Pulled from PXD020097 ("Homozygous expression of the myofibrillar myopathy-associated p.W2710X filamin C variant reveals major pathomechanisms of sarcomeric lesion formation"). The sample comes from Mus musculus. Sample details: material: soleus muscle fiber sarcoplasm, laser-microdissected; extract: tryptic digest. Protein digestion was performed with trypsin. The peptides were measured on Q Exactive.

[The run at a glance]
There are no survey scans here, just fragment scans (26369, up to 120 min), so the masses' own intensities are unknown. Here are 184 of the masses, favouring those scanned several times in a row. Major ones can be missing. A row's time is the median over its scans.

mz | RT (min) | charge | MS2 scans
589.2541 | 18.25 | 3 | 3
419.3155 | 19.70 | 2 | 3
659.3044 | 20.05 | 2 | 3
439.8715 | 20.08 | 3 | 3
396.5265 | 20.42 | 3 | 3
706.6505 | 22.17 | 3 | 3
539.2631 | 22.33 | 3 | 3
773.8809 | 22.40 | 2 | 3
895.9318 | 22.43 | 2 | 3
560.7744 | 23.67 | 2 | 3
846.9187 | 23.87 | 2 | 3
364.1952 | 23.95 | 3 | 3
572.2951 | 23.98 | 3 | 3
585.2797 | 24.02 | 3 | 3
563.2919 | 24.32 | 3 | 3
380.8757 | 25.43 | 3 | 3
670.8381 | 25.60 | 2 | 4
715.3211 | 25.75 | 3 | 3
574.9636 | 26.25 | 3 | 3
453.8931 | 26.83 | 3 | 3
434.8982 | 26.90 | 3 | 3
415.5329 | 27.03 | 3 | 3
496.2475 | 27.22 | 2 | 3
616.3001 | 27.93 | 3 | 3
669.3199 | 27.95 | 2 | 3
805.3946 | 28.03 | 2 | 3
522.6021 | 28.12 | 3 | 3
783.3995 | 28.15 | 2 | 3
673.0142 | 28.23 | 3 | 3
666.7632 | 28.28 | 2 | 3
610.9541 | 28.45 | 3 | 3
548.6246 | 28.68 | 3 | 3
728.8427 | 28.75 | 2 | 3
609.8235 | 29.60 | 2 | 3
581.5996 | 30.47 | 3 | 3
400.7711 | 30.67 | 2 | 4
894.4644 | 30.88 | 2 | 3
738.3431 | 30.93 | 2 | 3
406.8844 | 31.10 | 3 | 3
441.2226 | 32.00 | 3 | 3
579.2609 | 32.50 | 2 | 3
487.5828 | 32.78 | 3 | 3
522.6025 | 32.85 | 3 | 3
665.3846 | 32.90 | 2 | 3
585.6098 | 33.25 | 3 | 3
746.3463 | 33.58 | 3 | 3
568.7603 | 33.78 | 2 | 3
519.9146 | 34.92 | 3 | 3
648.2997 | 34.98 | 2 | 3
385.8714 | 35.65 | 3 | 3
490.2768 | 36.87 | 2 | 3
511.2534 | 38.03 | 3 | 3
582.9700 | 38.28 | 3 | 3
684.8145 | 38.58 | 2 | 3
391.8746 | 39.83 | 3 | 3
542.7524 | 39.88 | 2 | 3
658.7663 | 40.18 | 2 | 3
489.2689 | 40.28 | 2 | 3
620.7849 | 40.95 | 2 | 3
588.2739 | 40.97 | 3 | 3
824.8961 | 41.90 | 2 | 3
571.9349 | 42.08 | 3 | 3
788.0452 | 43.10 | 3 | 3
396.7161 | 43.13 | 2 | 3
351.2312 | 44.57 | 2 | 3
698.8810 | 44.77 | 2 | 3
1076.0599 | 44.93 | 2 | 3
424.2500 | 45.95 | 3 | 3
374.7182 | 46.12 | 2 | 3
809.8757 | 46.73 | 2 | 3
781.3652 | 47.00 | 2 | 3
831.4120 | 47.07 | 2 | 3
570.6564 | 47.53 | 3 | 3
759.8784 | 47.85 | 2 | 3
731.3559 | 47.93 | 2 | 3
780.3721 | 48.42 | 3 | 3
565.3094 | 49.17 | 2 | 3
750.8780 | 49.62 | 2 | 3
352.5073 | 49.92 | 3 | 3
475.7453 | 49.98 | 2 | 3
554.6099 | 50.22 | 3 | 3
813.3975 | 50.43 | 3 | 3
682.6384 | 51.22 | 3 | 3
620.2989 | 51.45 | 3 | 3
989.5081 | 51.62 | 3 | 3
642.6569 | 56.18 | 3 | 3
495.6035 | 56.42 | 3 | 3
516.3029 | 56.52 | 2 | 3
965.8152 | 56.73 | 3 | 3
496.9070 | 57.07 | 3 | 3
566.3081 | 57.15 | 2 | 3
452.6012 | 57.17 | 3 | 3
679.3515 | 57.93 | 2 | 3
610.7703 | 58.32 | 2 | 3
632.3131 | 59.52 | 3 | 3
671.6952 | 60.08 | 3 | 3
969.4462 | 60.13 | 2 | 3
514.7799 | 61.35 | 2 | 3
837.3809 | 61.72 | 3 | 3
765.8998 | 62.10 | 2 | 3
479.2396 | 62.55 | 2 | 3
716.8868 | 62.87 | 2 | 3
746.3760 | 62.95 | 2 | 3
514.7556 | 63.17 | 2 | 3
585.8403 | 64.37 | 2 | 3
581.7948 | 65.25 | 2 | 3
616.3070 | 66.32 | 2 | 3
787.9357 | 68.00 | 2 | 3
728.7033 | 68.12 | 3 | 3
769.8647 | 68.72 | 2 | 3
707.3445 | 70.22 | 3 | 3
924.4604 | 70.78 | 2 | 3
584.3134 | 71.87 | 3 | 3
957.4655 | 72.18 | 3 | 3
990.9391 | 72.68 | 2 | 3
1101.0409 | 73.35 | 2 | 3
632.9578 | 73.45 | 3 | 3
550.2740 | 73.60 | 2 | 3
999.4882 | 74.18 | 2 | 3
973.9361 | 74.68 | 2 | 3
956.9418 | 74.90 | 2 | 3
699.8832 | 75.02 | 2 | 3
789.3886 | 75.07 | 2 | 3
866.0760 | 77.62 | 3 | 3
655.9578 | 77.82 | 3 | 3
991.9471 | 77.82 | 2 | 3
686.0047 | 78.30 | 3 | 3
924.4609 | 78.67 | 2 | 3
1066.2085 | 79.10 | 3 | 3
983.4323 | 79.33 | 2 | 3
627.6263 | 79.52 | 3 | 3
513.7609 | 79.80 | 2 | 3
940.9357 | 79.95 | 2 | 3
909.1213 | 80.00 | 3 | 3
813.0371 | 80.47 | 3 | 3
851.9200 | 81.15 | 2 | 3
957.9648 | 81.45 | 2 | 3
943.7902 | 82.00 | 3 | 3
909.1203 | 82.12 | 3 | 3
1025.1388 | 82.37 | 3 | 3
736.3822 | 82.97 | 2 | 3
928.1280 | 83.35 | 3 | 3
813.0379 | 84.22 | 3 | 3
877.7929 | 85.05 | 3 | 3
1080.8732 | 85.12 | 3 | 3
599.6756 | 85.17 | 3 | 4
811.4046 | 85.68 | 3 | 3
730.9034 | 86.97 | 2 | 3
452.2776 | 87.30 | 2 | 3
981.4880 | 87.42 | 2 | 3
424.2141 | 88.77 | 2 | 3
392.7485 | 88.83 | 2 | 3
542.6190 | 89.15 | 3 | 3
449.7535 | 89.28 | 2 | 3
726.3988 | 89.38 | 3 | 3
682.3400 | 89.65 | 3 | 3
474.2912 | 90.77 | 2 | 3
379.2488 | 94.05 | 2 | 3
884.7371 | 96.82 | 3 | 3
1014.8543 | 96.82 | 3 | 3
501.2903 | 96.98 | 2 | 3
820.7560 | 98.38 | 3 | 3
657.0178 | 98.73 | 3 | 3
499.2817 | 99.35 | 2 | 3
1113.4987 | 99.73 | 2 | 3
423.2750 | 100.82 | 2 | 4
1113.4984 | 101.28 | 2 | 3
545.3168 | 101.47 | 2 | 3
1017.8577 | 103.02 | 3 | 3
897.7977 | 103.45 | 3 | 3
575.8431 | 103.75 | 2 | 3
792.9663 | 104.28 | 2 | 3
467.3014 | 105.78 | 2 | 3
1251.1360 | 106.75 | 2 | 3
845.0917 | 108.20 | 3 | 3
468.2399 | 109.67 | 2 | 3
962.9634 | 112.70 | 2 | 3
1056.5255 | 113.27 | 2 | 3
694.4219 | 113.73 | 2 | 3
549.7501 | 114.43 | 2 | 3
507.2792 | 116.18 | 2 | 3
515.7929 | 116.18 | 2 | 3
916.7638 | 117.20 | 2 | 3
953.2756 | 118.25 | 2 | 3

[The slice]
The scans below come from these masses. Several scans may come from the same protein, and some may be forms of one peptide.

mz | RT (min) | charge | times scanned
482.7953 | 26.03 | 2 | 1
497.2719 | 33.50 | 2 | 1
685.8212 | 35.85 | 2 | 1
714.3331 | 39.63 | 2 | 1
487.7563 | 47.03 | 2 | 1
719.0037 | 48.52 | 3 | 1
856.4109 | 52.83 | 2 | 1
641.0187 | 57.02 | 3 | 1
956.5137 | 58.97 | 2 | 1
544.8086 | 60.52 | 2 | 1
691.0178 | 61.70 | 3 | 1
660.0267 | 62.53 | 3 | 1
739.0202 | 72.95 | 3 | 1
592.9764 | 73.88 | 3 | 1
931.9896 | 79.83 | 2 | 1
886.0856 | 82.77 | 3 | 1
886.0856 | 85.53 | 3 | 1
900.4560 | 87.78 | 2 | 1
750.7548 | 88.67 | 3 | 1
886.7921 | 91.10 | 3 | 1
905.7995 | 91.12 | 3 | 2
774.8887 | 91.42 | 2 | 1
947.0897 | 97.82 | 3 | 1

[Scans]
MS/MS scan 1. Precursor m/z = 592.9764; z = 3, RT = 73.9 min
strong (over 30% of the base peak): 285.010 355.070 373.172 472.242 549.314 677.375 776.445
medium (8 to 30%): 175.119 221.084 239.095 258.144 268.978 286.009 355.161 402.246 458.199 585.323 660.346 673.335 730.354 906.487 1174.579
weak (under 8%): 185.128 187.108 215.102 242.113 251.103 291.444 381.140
Possible sequences:
* [Carbamidomethyl]-VTDVIEGTEVQFQVR - medium
From: Titin (Ttn, A2ASS6), if the peptide is right
Explained peaks:
677.375,y5
472.242,b4
373.172,b3
549.314,y4
776.445,y6
585.323,b5
175.119,y1
258.144,b2
402.246,y3
1174.579,y10-H2O
660.346,y5-NH3
355.161,b3-H2O
215.102,int DV
187.108,int DV-CO

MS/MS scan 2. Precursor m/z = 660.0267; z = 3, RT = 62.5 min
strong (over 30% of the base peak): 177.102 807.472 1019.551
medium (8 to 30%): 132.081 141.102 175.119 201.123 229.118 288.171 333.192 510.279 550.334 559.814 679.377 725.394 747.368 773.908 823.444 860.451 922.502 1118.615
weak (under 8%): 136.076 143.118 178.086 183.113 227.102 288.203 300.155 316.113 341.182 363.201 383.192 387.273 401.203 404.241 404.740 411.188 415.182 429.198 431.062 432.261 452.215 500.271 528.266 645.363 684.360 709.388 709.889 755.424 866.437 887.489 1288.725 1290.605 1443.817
Possible sequences:
* [Carbamidomethyl]-FKVEEGIVPDKEYVLR - fairly high
From: Titin (Ttn, A2ASS6)
Explained peaks:
1019.551,y8
177.102,a1
807.472,y6
510.279,y8(2+)
679.377,y5
823.444,y14(2+)
201.123,int VE-CO
922.502,y7
550.334,y4
1118.615,y9
860.451,b7
333.192,b2
175.119,y1
747.368,b6
559.814,y9(2+)
773.908,y13(2+)
229.118,int VE
415.182,int VEEG
432.261,b3
709.889,y12(2+) iso1
709.388,y12(2+)
136.076,Y immonium
429.198,int EEGI
1288.725,y11
341.182,int PDK
316.113,int EEG
887.489,y15(2+)
300.155,int EGI
288.203,y2
387.273,y3
404.241,y6(2+)

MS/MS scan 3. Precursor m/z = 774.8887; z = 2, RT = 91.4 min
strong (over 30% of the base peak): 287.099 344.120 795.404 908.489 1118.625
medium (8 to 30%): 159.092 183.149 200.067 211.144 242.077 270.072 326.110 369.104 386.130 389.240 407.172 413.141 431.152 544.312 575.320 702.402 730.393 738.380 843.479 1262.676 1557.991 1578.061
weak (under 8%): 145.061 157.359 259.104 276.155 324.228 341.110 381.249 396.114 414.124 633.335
Possible sequences:
* [Carbamidomethyl]-DNGSPILGYWLEK - low
* D[Carbamidomethyl]NGSPILGYWLEK - very low
From: Titin (Ttn, A2ASS6), if the peptide is right
Explained peaks, assuming the first:
1118.625,y9
795.404,y6
287.099,b2
908.489,y7
344.120,b3
575.320,y4
389.240,y3
183.149,int PI-CO
1262.676,y11
211.144,int PI
738.380,y5
730.393,int PILGYW
270.072,b2-NH3
407.172,int GYW
544.312,int PILGY
326.110,b3-H2O
431.152,b4
159.092,W immonium
413.141,b4-H2O
381.249,int PILG
259.104,a2
324.228,int PIL
414.124,b4-NH3
145.061,a1
276.155,y2

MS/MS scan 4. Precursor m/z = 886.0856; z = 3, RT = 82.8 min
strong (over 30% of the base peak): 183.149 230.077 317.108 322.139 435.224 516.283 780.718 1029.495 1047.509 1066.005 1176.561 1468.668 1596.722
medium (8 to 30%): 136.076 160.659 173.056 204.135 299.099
Possible sequences:
* DGGSPITGYLVEYQEEGDKDWIK[Carbamidomethyl] - very low
* DGGSPITGYLVEYQEEGDK[Carbamidomethyl]DWIK - very low
* DGGSPITGYLVEYQEE[Carbamidomethyl]GDKDWIK - very low
* DGGSPITGYLVEYQEEGDKD[Carbamidomethyl]WIK - very low
From: Titin (Ttn, A2ASS6), if the peptide is right
Explained peaks, assuming the first:
230.077,b3
1047.509,y8
1596.722,y12
322.139,int TGY
435.224,int ITGY
1029.495,y8-H2O
1176.561,y9
317.108,b4
299.099,b4-H2O
136.076,Y immonium
173.056,b2
204.135,y1

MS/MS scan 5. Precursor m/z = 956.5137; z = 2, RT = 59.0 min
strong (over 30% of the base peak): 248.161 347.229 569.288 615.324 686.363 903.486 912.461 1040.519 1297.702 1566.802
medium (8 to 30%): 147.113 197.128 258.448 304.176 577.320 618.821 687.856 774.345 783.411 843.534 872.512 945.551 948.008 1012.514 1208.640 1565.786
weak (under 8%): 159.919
Possible sequences:
* FRVPDAPEQPVVTEVTK - high
From: Titin (Ttn, A2ASS6)
Explained peaks:
1040.519,b9
615.324,b5
248.161,y2
347.229,y3
686.363,b6
912.461,b8
569.288,b10(2+)
1297.702,y12
577.320,y5
948.008,precursor-NH3(2+)
872.512,y8
618.821,b11(2+)
1208.640,y11-H2O
783.411,b7
1565.786,b14
304.176,b2
147.113,y1
197.128,int VP

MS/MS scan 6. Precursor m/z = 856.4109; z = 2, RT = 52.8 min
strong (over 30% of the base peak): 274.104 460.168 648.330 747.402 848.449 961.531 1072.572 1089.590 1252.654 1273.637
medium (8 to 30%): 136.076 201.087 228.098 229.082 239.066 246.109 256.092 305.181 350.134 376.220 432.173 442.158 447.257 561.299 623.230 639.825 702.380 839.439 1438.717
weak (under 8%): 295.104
Possible sequences:
* [Carbamidomethyl]-DTGEYQLTVSNAAGTK - low
* D[Carbamidomethyl]TGEYQLTVSNAAGTK - very low
* DTGE[Carbamidomethyl]YQLTVSNAAGTK - very low
From: Titin (Ttn, A2ASS6), if the peptide is right
Explained peaks, assuming the first:
848.449,y9
460.168,b4
648.330,y7
961.531,y10
747.402,y8
274.104,b2
1252.654,y12
1072.572,y11-NH3
1089.590,y11
376.220,y4
256.092,b2-H2O
623.230,b5
561.299,y6
1438.717,y14
432.173,a4
447.257,y5
350.134,int GEY
442.158,b4-H2O
136.076,Y immonium
305.181,y3
246.109,a2

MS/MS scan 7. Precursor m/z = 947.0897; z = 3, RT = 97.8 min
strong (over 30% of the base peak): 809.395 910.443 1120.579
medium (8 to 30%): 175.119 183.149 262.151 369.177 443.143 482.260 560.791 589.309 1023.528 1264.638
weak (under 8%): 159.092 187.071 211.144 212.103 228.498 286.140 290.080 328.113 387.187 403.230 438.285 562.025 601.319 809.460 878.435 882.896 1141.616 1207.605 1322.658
Possible sequences:
* DAVTLTWC[Carbamidomethyl]EPDDDGGSPITGYWVER - high
From: Titin (Ttn, A2ASS6)
Explained peaks:
1120.579,y9
910.443,y7
809.395,y6
589.309,y4
183.149,int PI-CO
369.177,b4-H2O
1023.528,y8
560.791,y9(2+)
1264.638,y11
175.119,y1
443.143,int PDDD
482.260,b5-H2O
187.071,b2
211.144,int PI
601.319,b6
1207.605,y10
159.092,W immonium
387.187,b4
286.140,b3
290.080,int C[Carbamidomethyl]E
403.230,y3
328.113,int PDD

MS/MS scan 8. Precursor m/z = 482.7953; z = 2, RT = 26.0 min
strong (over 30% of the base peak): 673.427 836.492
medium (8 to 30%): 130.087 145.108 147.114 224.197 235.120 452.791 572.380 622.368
Possible sequences:
* KYTVK[Formyl]GLK - medium
From: Titin (Ttn, A2ASS6), if the peptide is right
Explained peaks:
673.427,y6
836.492,y7
572.380,y5
147.114,y1
130.087,y1-NH3

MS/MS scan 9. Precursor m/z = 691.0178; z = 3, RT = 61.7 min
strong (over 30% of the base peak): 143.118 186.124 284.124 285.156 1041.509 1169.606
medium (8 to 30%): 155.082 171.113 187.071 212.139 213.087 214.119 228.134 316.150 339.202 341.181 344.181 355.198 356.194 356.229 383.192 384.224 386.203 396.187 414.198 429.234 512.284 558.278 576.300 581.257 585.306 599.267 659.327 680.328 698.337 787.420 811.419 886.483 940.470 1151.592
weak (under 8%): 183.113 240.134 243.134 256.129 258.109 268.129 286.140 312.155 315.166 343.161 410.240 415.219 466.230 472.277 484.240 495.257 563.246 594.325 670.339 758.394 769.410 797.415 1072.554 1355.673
Possible sequences: no peptide assigned

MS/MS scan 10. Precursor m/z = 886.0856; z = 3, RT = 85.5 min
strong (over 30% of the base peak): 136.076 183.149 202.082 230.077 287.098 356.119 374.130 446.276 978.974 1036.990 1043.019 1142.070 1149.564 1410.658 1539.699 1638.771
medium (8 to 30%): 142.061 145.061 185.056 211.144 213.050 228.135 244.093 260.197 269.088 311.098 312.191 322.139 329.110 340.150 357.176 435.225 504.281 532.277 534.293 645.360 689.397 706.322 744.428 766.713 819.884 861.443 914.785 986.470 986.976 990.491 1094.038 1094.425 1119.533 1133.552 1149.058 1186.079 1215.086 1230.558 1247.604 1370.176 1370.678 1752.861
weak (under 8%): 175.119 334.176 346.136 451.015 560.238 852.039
Possible sequences:
* [Carbamidomethyl]-DGGSPITGYLVEYQEEGDKDWIK - low
* D[Carbamidomethyl]GGSPITGYLVEYQEEGDKDWIK - very low
From: Titin (Ttn, A2ASS6), if the peptide is right
Explained peaks, assuming the first:
230.077,b2
1410.658,y11
1539.699,y12
183.149,int PI-CO
1142.070,y19(2+)
1036.990,y17(2+)
1638.771,y13
136.076,Y immonium
446.276,y3
374.130,b4
356.119,b4-H2O
202.082,a2
287.098,b3
689.397,y5
645.360,int PITGYL
861.443,y7
322.139,int TGY
1119.533,y9
312.191,int PIT
145.061,a1
1247.604,y10
1133.552,y19-NH3(2+)
532.277,int PITGY
211.144,int PI
1230.558,y10-NH3
990.491,y8
269.088,b3-H2O
435.225,int ITGY
260.197,y2
819.884,y13(2+)
986.470,y16(2+)
346.136,a4
334.176,int GYL

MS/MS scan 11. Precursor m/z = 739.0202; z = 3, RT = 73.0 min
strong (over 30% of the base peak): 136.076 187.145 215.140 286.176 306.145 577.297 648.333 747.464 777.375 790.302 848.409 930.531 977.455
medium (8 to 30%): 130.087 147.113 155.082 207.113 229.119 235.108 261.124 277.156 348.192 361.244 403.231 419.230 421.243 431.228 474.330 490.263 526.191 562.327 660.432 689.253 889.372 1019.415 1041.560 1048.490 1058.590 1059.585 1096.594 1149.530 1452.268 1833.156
Possible sequences:
* [Carbamidomethyl]-TDDHYTVETDSFSSVLTIK - low
* TDDH[Carbamidomethyl]YTVETDSFSSVLTIK - very low
From: Titin (Ttn, A2ASS6), if the peptide is right
Explained peaks, assuming the first:
136.076,Y immonium
747.464,y7
790.302,b6
361.244,y3
474.330,y4
660.432,y6
147.113,y1
1096.594,y10
689.253,b5
889.372,b7
130.087,y1-NH3
526.191,b4

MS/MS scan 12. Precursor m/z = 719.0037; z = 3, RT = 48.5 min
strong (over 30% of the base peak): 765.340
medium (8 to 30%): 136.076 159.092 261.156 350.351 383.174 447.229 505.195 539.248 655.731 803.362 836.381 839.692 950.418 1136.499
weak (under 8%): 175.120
Possible sequences:
* VSKEEM[Oxidation]TVVWNAPEYDGGK - fairly high
From: Titin (Ttn, A2ASS6)
Explained peaks:
765.340,y7
383.174,y7(2+)
836.381,y8
950.418,y9
539.248,y5
159.092,W immonium
261.156,y3
803.362,b7-H2O
1136.499,y10
447.229,int M[Oxidation]TVV
505.195,int PEYD
136.076,Y immonium

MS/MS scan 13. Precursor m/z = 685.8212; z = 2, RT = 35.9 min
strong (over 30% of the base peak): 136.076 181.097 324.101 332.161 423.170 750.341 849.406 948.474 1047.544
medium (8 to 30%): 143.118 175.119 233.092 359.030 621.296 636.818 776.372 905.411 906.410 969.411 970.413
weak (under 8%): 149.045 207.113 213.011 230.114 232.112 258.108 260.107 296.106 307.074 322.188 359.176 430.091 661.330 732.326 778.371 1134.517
Possible sequences:
* YC[Carbamidomethyl]VVVENSTGSR - high
From: Titin (Ttn, A2ASS6)
Explained peaks:
849.406,y8
1047.544,y10
948.474,y9
324.101,b2
423.170,b3
136.076,Y immonium
175.119,y1
232.112,int C[Carbamidomethyl]V-CO
359.176,int C[Carbamidomethyl]VV
260.107,int C[Carbamidomethyl]V
296.106,a2

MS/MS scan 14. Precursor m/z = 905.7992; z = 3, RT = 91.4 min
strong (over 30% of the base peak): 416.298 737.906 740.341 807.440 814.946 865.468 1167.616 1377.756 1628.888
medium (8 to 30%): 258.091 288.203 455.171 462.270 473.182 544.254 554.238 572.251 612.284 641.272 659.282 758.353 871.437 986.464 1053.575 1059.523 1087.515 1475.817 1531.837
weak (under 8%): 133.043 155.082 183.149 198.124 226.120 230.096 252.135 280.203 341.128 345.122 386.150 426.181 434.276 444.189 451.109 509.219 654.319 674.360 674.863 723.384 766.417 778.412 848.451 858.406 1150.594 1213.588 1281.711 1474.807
Possible sequences:
* [Carbamidomethyl]-APC[Carbamidomethyl]SVSVLDTPGPPINFVFEDIRK - medium
From: Titin (Ttn, A2ASS6), if the peptide is right
Explained peaks:
737.906,y12(2+)
814.946,y14(2+)
416.298,y3
1377.756,y11
740.341,b7-H2O
1628.888,y14
1167.616,y9
807.440,y6
865.468,y15(2+)
1053.575,y8
572.251,b5
1531.837,y13
641.272,b6-H2O
554.238,b5-H2O
659.282,b6
473.182,b4
986.464,b9
462.270,int PGPPI
258.091,int PC[Carbamidomethyl]
758.353,b7
1087.515,b10
871.437,b8
455.171,b4-H2O
544.254,a5
766.417,y13(2+)
1474.807,y12
1150.594,y9-NH3
198.124,a2
252.135,int PGP
155.082,int PG
133.043,C(cam) immonium
444.189,int PC[Carbamidomethyl]SV
345.122,int PC[Carbamidomethyl]S
226.120,b2
230.096,int PC[Carbamidomethyl]-CO
386.150,b3

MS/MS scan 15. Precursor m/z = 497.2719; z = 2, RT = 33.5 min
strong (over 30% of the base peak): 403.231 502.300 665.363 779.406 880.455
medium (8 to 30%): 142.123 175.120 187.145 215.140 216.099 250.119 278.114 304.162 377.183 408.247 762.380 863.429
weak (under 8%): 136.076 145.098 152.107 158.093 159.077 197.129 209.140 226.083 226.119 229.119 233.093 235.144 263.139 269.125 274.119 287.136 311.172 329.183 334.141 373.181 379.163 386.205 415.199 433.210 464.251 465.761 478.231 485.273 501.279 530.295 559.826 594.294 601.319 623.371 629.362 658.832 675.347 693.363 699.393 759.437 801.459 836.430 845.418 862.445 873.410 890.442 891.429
Possible sequences:
* ITNYVVER - high
From: Titin (Ttn, A2ASS6)
Explained peaks:
779.406,y6
880.455,y7
665.363,y5
502.300,y4
403.231,y3
175.120,y1
187.145,a2
762.380,y6-NH3
863.429,y7-NH3
215.140,b2
377.183,int NYV
250.119,int NY-CO
216.099,int TN
278.114,int NY
304.162,y2
386.205,y3-NH3
311.172,b3-H2O
379.163,int TNY
136.076,Y immonium
287.136,y2-NH3
862.445,y7-H2O
197.129,b2-H2O
229.119,int VE
329.183,b3
158.093,y1-NH3
478.231,int TNYV
263.139,int YV
235.144,int YV-CO
485.273,y4-NH3

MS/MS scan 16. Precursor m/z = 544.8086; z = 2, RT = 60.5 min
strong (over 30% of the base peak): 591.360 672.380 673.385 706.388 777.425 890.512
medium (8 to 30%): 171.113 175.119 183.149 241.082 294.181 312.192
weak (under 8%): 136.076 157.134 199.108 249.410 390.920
Possible sequences:
* TPIADLK[Formyl]FR - fairly high
From: Titin (Ttn, A2ASS6)
Explained peaks:
777.425,y6
890.512,y7
591.360,y4
706.388,y5
171.113,a2
175.119,y1
312.192,b3
294.181,b3-H2O
199.108,b2

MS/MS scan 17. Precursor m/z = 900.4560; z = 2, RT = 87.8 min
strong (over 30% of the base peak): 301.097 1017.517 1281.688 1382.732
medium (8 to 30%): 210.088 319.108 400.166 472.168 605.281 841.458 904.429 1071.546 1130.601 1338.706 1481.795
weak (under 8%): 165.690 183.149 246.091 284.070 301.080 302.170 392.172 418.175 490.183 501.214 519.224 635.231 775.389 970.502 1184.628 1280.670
Possible sequences:
* [Carbamidomethyl]-C[Carbamidomethyl]TVTPLTEGSLYVFR - medium
From: Titin (Ttn, A2ASS6), if the peptide is right
Explained peaks:
1281.688,y11
301.097,b2-H2O
1382.732,y12
319.108,b2
1481.795,y13
400.166,b3-H2O
841.458,y7
1071.546,y9
501.214,b4-H2O
970.502,y8
519.224,b4
1184.628,y10
418.175,b3
302.170,int TVT

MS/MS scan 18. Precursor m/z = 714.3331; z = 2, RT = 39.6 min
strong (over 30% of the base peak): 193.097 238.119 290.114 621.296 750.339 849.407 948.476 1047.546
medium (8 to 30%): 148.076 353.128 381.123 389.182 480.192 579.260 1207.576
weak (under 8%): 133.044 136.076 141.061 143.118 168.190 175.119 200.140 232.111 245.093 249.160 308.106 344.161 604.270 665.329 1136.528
Against scan 13, this peptide measures about 57.02 Da heavier. Recurring here: scan 13's y1, y8, y9 and y10. Moved by the same mass: that scan's b2 to 381.123, b3 to 480.192.
Possible sequences:
* [Carbamidomethyl]-YC[Carbamidomethyl]VVVENSTGSR - fairly high
From: Titin (Ttn, A2ASS6)
Explained peaks:
948.476,y9
193.097,a1
1047.546,y10
849.407,y8
750.339,y7
621.296,y6
381.123,b2
1207.576,y11
480.192,b3
353.128,a2
579.260,b4
175.119,y1
136.076,Y immonium
604.270,y6-NH3
133.044,C(cam) immonium

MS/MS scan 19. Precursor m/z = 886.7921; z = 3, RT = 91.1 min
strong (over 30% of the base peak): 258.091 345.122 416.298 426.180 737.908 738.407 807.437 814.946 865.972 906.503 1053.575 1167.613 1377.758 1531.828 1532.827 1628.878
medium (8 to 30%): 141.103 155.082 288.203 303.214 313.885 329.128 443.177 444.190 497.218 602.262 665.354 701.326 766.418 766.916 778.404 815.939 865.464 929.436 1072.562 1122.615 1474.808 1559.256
Possible sequences:
* APC[Carbamidomethyl]SVSVLDTPGPPINFVFEDIRK - high
From: Titin (Ttn, A2ASS6)
Explained peaks:
738.407,y12(2+) iso1
416.298,y3
814.946,y14(2+)
1377.758,y11
737.908,y12(2+)
807.437,y6
906.503,y7
1167.613,y9
258.091,int PC[Carbamidomethyl]
1628.878,y14
345.122,int PC[Carbamidomethyl]S
1532.827,y13 iso1
865.972,y15(2+) iso1
1053.575,y8
1531.828,y13
329.128,b3
444.190,int PC[Carbamidomethyl]SV
1072.562,y19(2+)
766.916,y13(2+) iso1
865.464,y15(2+)
497.218,b5-H2O
701.326,b7
1474.808,y12
929.436,b9
602.262,b6
766.418,y13(2+)
155.082,int PG
303.214,y2
141.103,a2

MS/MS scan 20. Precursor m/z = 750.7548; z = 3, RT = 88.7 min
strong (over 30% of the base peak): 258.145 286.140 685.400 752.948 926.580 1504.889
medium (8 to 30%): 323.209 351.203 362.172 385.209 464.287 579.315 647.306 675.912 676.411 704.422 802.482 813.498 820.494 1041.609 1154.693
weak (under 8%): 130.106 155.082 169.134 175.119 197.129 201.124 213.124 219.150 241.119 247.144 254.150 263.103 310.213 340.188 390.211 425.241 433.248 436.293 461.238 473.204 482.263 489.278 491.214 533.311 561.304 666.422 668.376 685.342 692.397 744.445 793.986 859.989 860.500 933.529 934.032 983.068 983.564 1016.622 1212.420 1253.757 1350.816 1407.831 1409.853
Possible sequences:
* [Carbamidomethyl]-VEVFDVPGPVLDLKPVVTNR - medium
* VE[Carbamidomethyl]VFDVPGPVLDLKPVVTNR - very low
From: Titin (Ttn, A2ASS6), if the peptide is right
Explained peaks, assuming the first:
752.948,y14(2+)
286.140,b2
685.400,y6
258.145,a2
1504.889,y14
926.580,y8
385.209,b3
1041.609,y9
1154.693,y10
362.172,int VFD
579.315,int PGPVLD
813.498,y7
802.482,y15(2+)
351.203,int VPGP
676.411,y12(2+) iso1
675.912,y12(2+)
464.287,int PGPVL
704.422,y13(2+)
647.306,b5
934.032,y17(2+) iso1
1407.831,y13
425.241,int PVLD
263.103,int FD
169.134,int VP-CO
197.129,int VP
155.082,int PG
933.529,y17(2+)
1350.816,y12
983.564,y18(2+) iso1
219.150,int VF-CO
491.214,int EVFD
1253.757,y11
983.068,y18(2+)
390.211,y3
247.144,int VF
859.989,y16(2+)
668.376,y6-NH3
489.278,y4
461.238,int VFDV
254.150,int VPG
666.422,int PVLDLK
175.119,y1
310.213,int PVL
201.124,int VT

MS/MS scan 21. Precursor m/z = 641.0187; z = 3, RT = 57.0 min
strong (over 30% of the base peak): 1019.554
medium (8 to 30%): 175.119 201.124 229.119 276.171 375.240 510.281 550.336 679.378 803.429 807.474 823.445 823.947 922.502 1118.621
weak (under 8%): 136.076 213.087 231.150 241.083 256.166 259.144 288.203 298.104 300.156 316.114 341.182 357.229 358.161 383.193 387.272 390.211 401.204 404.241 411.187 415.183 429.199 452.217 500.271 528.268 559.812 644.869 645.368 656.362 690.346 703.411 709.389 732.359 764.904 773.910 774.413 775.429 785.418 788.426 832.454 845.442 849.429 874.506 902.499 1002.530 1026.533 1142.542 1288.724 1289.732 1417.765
Compared with scan 2, the neutral mass is about 57.02 Da lighter. Shared peaks include scan 2's y8, y8(2+), y9, y9(2+), y11, y12(2+), y13(2+) and y14(2+). Shifted by that mass: scan 2's b2 to 276.171, b3 to 375.240, b6 to 690.346, b7 to 803.429.
Possible sequences:
* FKVEEGIVPDKEYVLR - high
From: Titin (Ttn, A2ASS6)
Explained peaks:
1019.554,y8
807.474,y6
510.281,y8(2+)
679.378,y5
550.336,y4
823.947,y14(2+) iso1
1118.621,y9
276.171,b2
201.124,int VE-CO
922.502,y7
823.445,y14(2+)
803.429,b7
175.119,y1
375.240,b3
229.119,int VE
559.812,y9(2+)
341.182,int PDK
709.389,y12(2+)
316.114,int EEG
415.183,int VEEG
429.199,int EEGI
690.346,b6
902.499,b8
404.241,y6(2+)
213.087,int PD
1289.732,y11 iso1
357.229,b3-H2O
300.156,int EGI
358.161,int VEE
1288.724,y11
785.418,b7-H2O
732.359,int PDKEYV
1002.530,y8-NH3
1417.765,y12
387.272,y3
259.144,b2-NH3
288.203,y2
644.869,y11(2+)
773.910,y13(2+)
136.076,Y immonium
764.904,y13-H2O(2+)
298.104,int EEG-H2O
874.506,a8

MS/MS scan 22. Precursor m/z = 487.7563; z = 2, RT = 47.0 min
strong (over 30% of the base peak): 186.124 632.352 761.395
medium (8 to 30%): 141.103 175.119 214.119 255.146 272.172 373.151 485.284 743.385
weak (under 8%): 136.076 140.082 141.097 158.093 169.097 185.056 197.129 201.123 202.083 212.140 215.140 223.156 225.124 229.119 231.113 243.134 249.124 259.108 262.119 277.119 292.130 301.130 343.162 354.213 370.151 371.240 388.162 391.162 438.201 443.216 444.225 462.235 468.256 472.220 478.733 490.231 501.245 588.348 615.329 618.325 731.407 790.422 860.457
Possible sequences:
* [Carbamidomethyl]-GVEFNVPR - fairly high
From: Titin (Ttn, A2ASS6)
Explained peaks:
761.395,y6
186.124,a2
632.352,y5
272.172,y2
255.146,y2-NH3
485.284,y4
743.385,y6-H2O
214.119,b2
373.151,int EFN-H2O
175.119,y1
391.162,int EFN
371.240,y3
197.129,int VP
158.093,y1-NH3
259.108,int EF-H2O
468.256,y4-NH3
262.119,int FN
343.162,b3
490.231,b4
277.119,int EF
860.457,y7
249.124,int EF-CO
201.123,int VE-CO
462.235,a4
472.220,b4-H2O
229.119,int VE
615.329,y5-NH3
354.213,y3-NH3

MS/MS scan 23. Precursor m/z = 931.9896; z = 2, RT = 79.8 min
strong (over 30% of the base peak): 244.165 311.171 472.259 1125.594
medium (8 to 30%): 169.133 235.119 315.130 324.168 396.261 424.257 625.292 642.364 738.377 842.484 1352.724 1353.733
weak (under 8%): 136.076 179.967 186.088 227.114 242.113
Possible sequences:
* [Carbamidomethyl]-AGEPVNIPADVTGLPMPK - medium
From: Titin (Ttn, A2ASS6), if the peptide is right
Explained peaks:
1125.594,y11
311.171,int PVN
472.259,y4
244.165,y2
424.257,int PVNI
738.377,b7
1353.733,y13 iso1
315.130,b3
1352.724,y13
842.484,y8
642.364,y6
625.292,b6
186.088,b2

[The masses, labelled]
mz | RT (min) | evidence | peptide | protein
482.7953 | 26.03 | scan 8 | KYTVK[Formyl]GLK (uncertain) | Ttn, if the peptide is right
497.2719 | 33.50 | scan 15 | ITNYVVER | Ttn
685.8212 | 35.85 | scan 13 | YC[Carbamidomethyl]VVVENSTGSR | Ttn
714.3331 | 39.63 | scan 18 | [Carbamidomethyl]-YC[Carbamidomethyl]VVVENSTGSR | Ttn
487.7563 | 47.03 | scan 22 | [Carbamidomethyl]-GVEFNVPR | Ttn
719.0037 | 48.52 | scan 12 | VSKEEM[Oxidation]TVVWNAPEYDGGK | Ttn
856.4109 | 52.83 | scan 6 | [Carbamidomethyl]-DTGEYQLTVSNAAGTK (uncertain) | Ttn, if the peptide is right
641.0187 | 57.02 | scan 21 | FKVEEGIVPDKEYVLR | Ttn
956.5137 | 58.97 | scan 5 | FRVPDAPEQPVVTEVTK | Ttn
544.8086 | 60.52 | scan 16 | TPIADLK[Formyl]FR | Ttn
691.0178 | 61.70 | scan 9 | no label | -
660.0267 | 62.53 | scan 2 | [Carbamidomethyl]-FKVEEGIVPDKEYVLR | Ttn
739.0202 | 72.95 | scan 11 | [Carbamidomethyl]-TDDHYTVETDSFSSVLTIK (only a guess) | Ttn, if the peptide is right
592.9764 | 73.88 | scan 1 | [Carbamidomethyl]-VTDVIEGTEVQFQVR (uncertain) | Ttn, if the peptide is right
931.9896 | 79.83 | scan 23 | [Carbamidomethyl]-AGEPVNIPADVTGLPMPK (uncertain) | Ttn, if the peptide is right
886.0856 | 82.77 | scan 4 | DGGSPITGYLVEYQEEGDKDWIK[Carbamidomethyl] (only a guess) | Ttn, if the peptide is right
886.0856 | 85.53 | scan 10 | [Carbamidomethyl]-DGGSPITGYLVEYQEEGDKDWIK (uncertain) | Ttn, if the peptide is right
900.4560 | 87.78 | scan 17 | [Carbamidomethyl]-C[Carbamidomethyl]TVTPLTEGSLYVFR (uncertain) | Ttn, if the peptide is right
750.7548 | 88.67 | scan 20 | [Carbamidomethyl]-VEVFDVPGPVLDLKPVVTNR (uncertain) | Ttn, if the peptide is right
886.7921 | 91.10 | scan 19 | APC[Carbamidomethyl]SVSVLDTPGPPINFVFEDIRK | Ttn
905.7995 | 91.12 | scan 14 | [Carbamidomethyl]-APC[Carbamidomethyl]SVSVLDTPGPPINFVFEDIRK (uncertain) | Ttn, if the peptide is right
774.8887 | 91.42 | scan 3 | [Carbamidomethyl]-DNGSPILGYWLEK (only a guess) | Ttn, if the peptide is right
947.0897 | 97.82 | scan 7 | DAVTLTWC[Carbamidomethyl]EPDDDGGSPITGYWVER | Ttn

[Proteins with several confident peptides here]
- Scans 2, 5, 7, 12, 13, 15, 16, 18, 19, 21 and 22: 9 peptides of Titin (Ttn, A2ASS6). These scans cover residues 15604-15611, 15686-15710, 16133-16148, 16581-16604, 17449-17456, 18678-18689, 18798-18814, 19544-19552 and 20196-20214 of its 35213 residues. Scans 1, 3, 4, 6, 8, 10, 11, 14, 17, 20 and 23 may belong here too.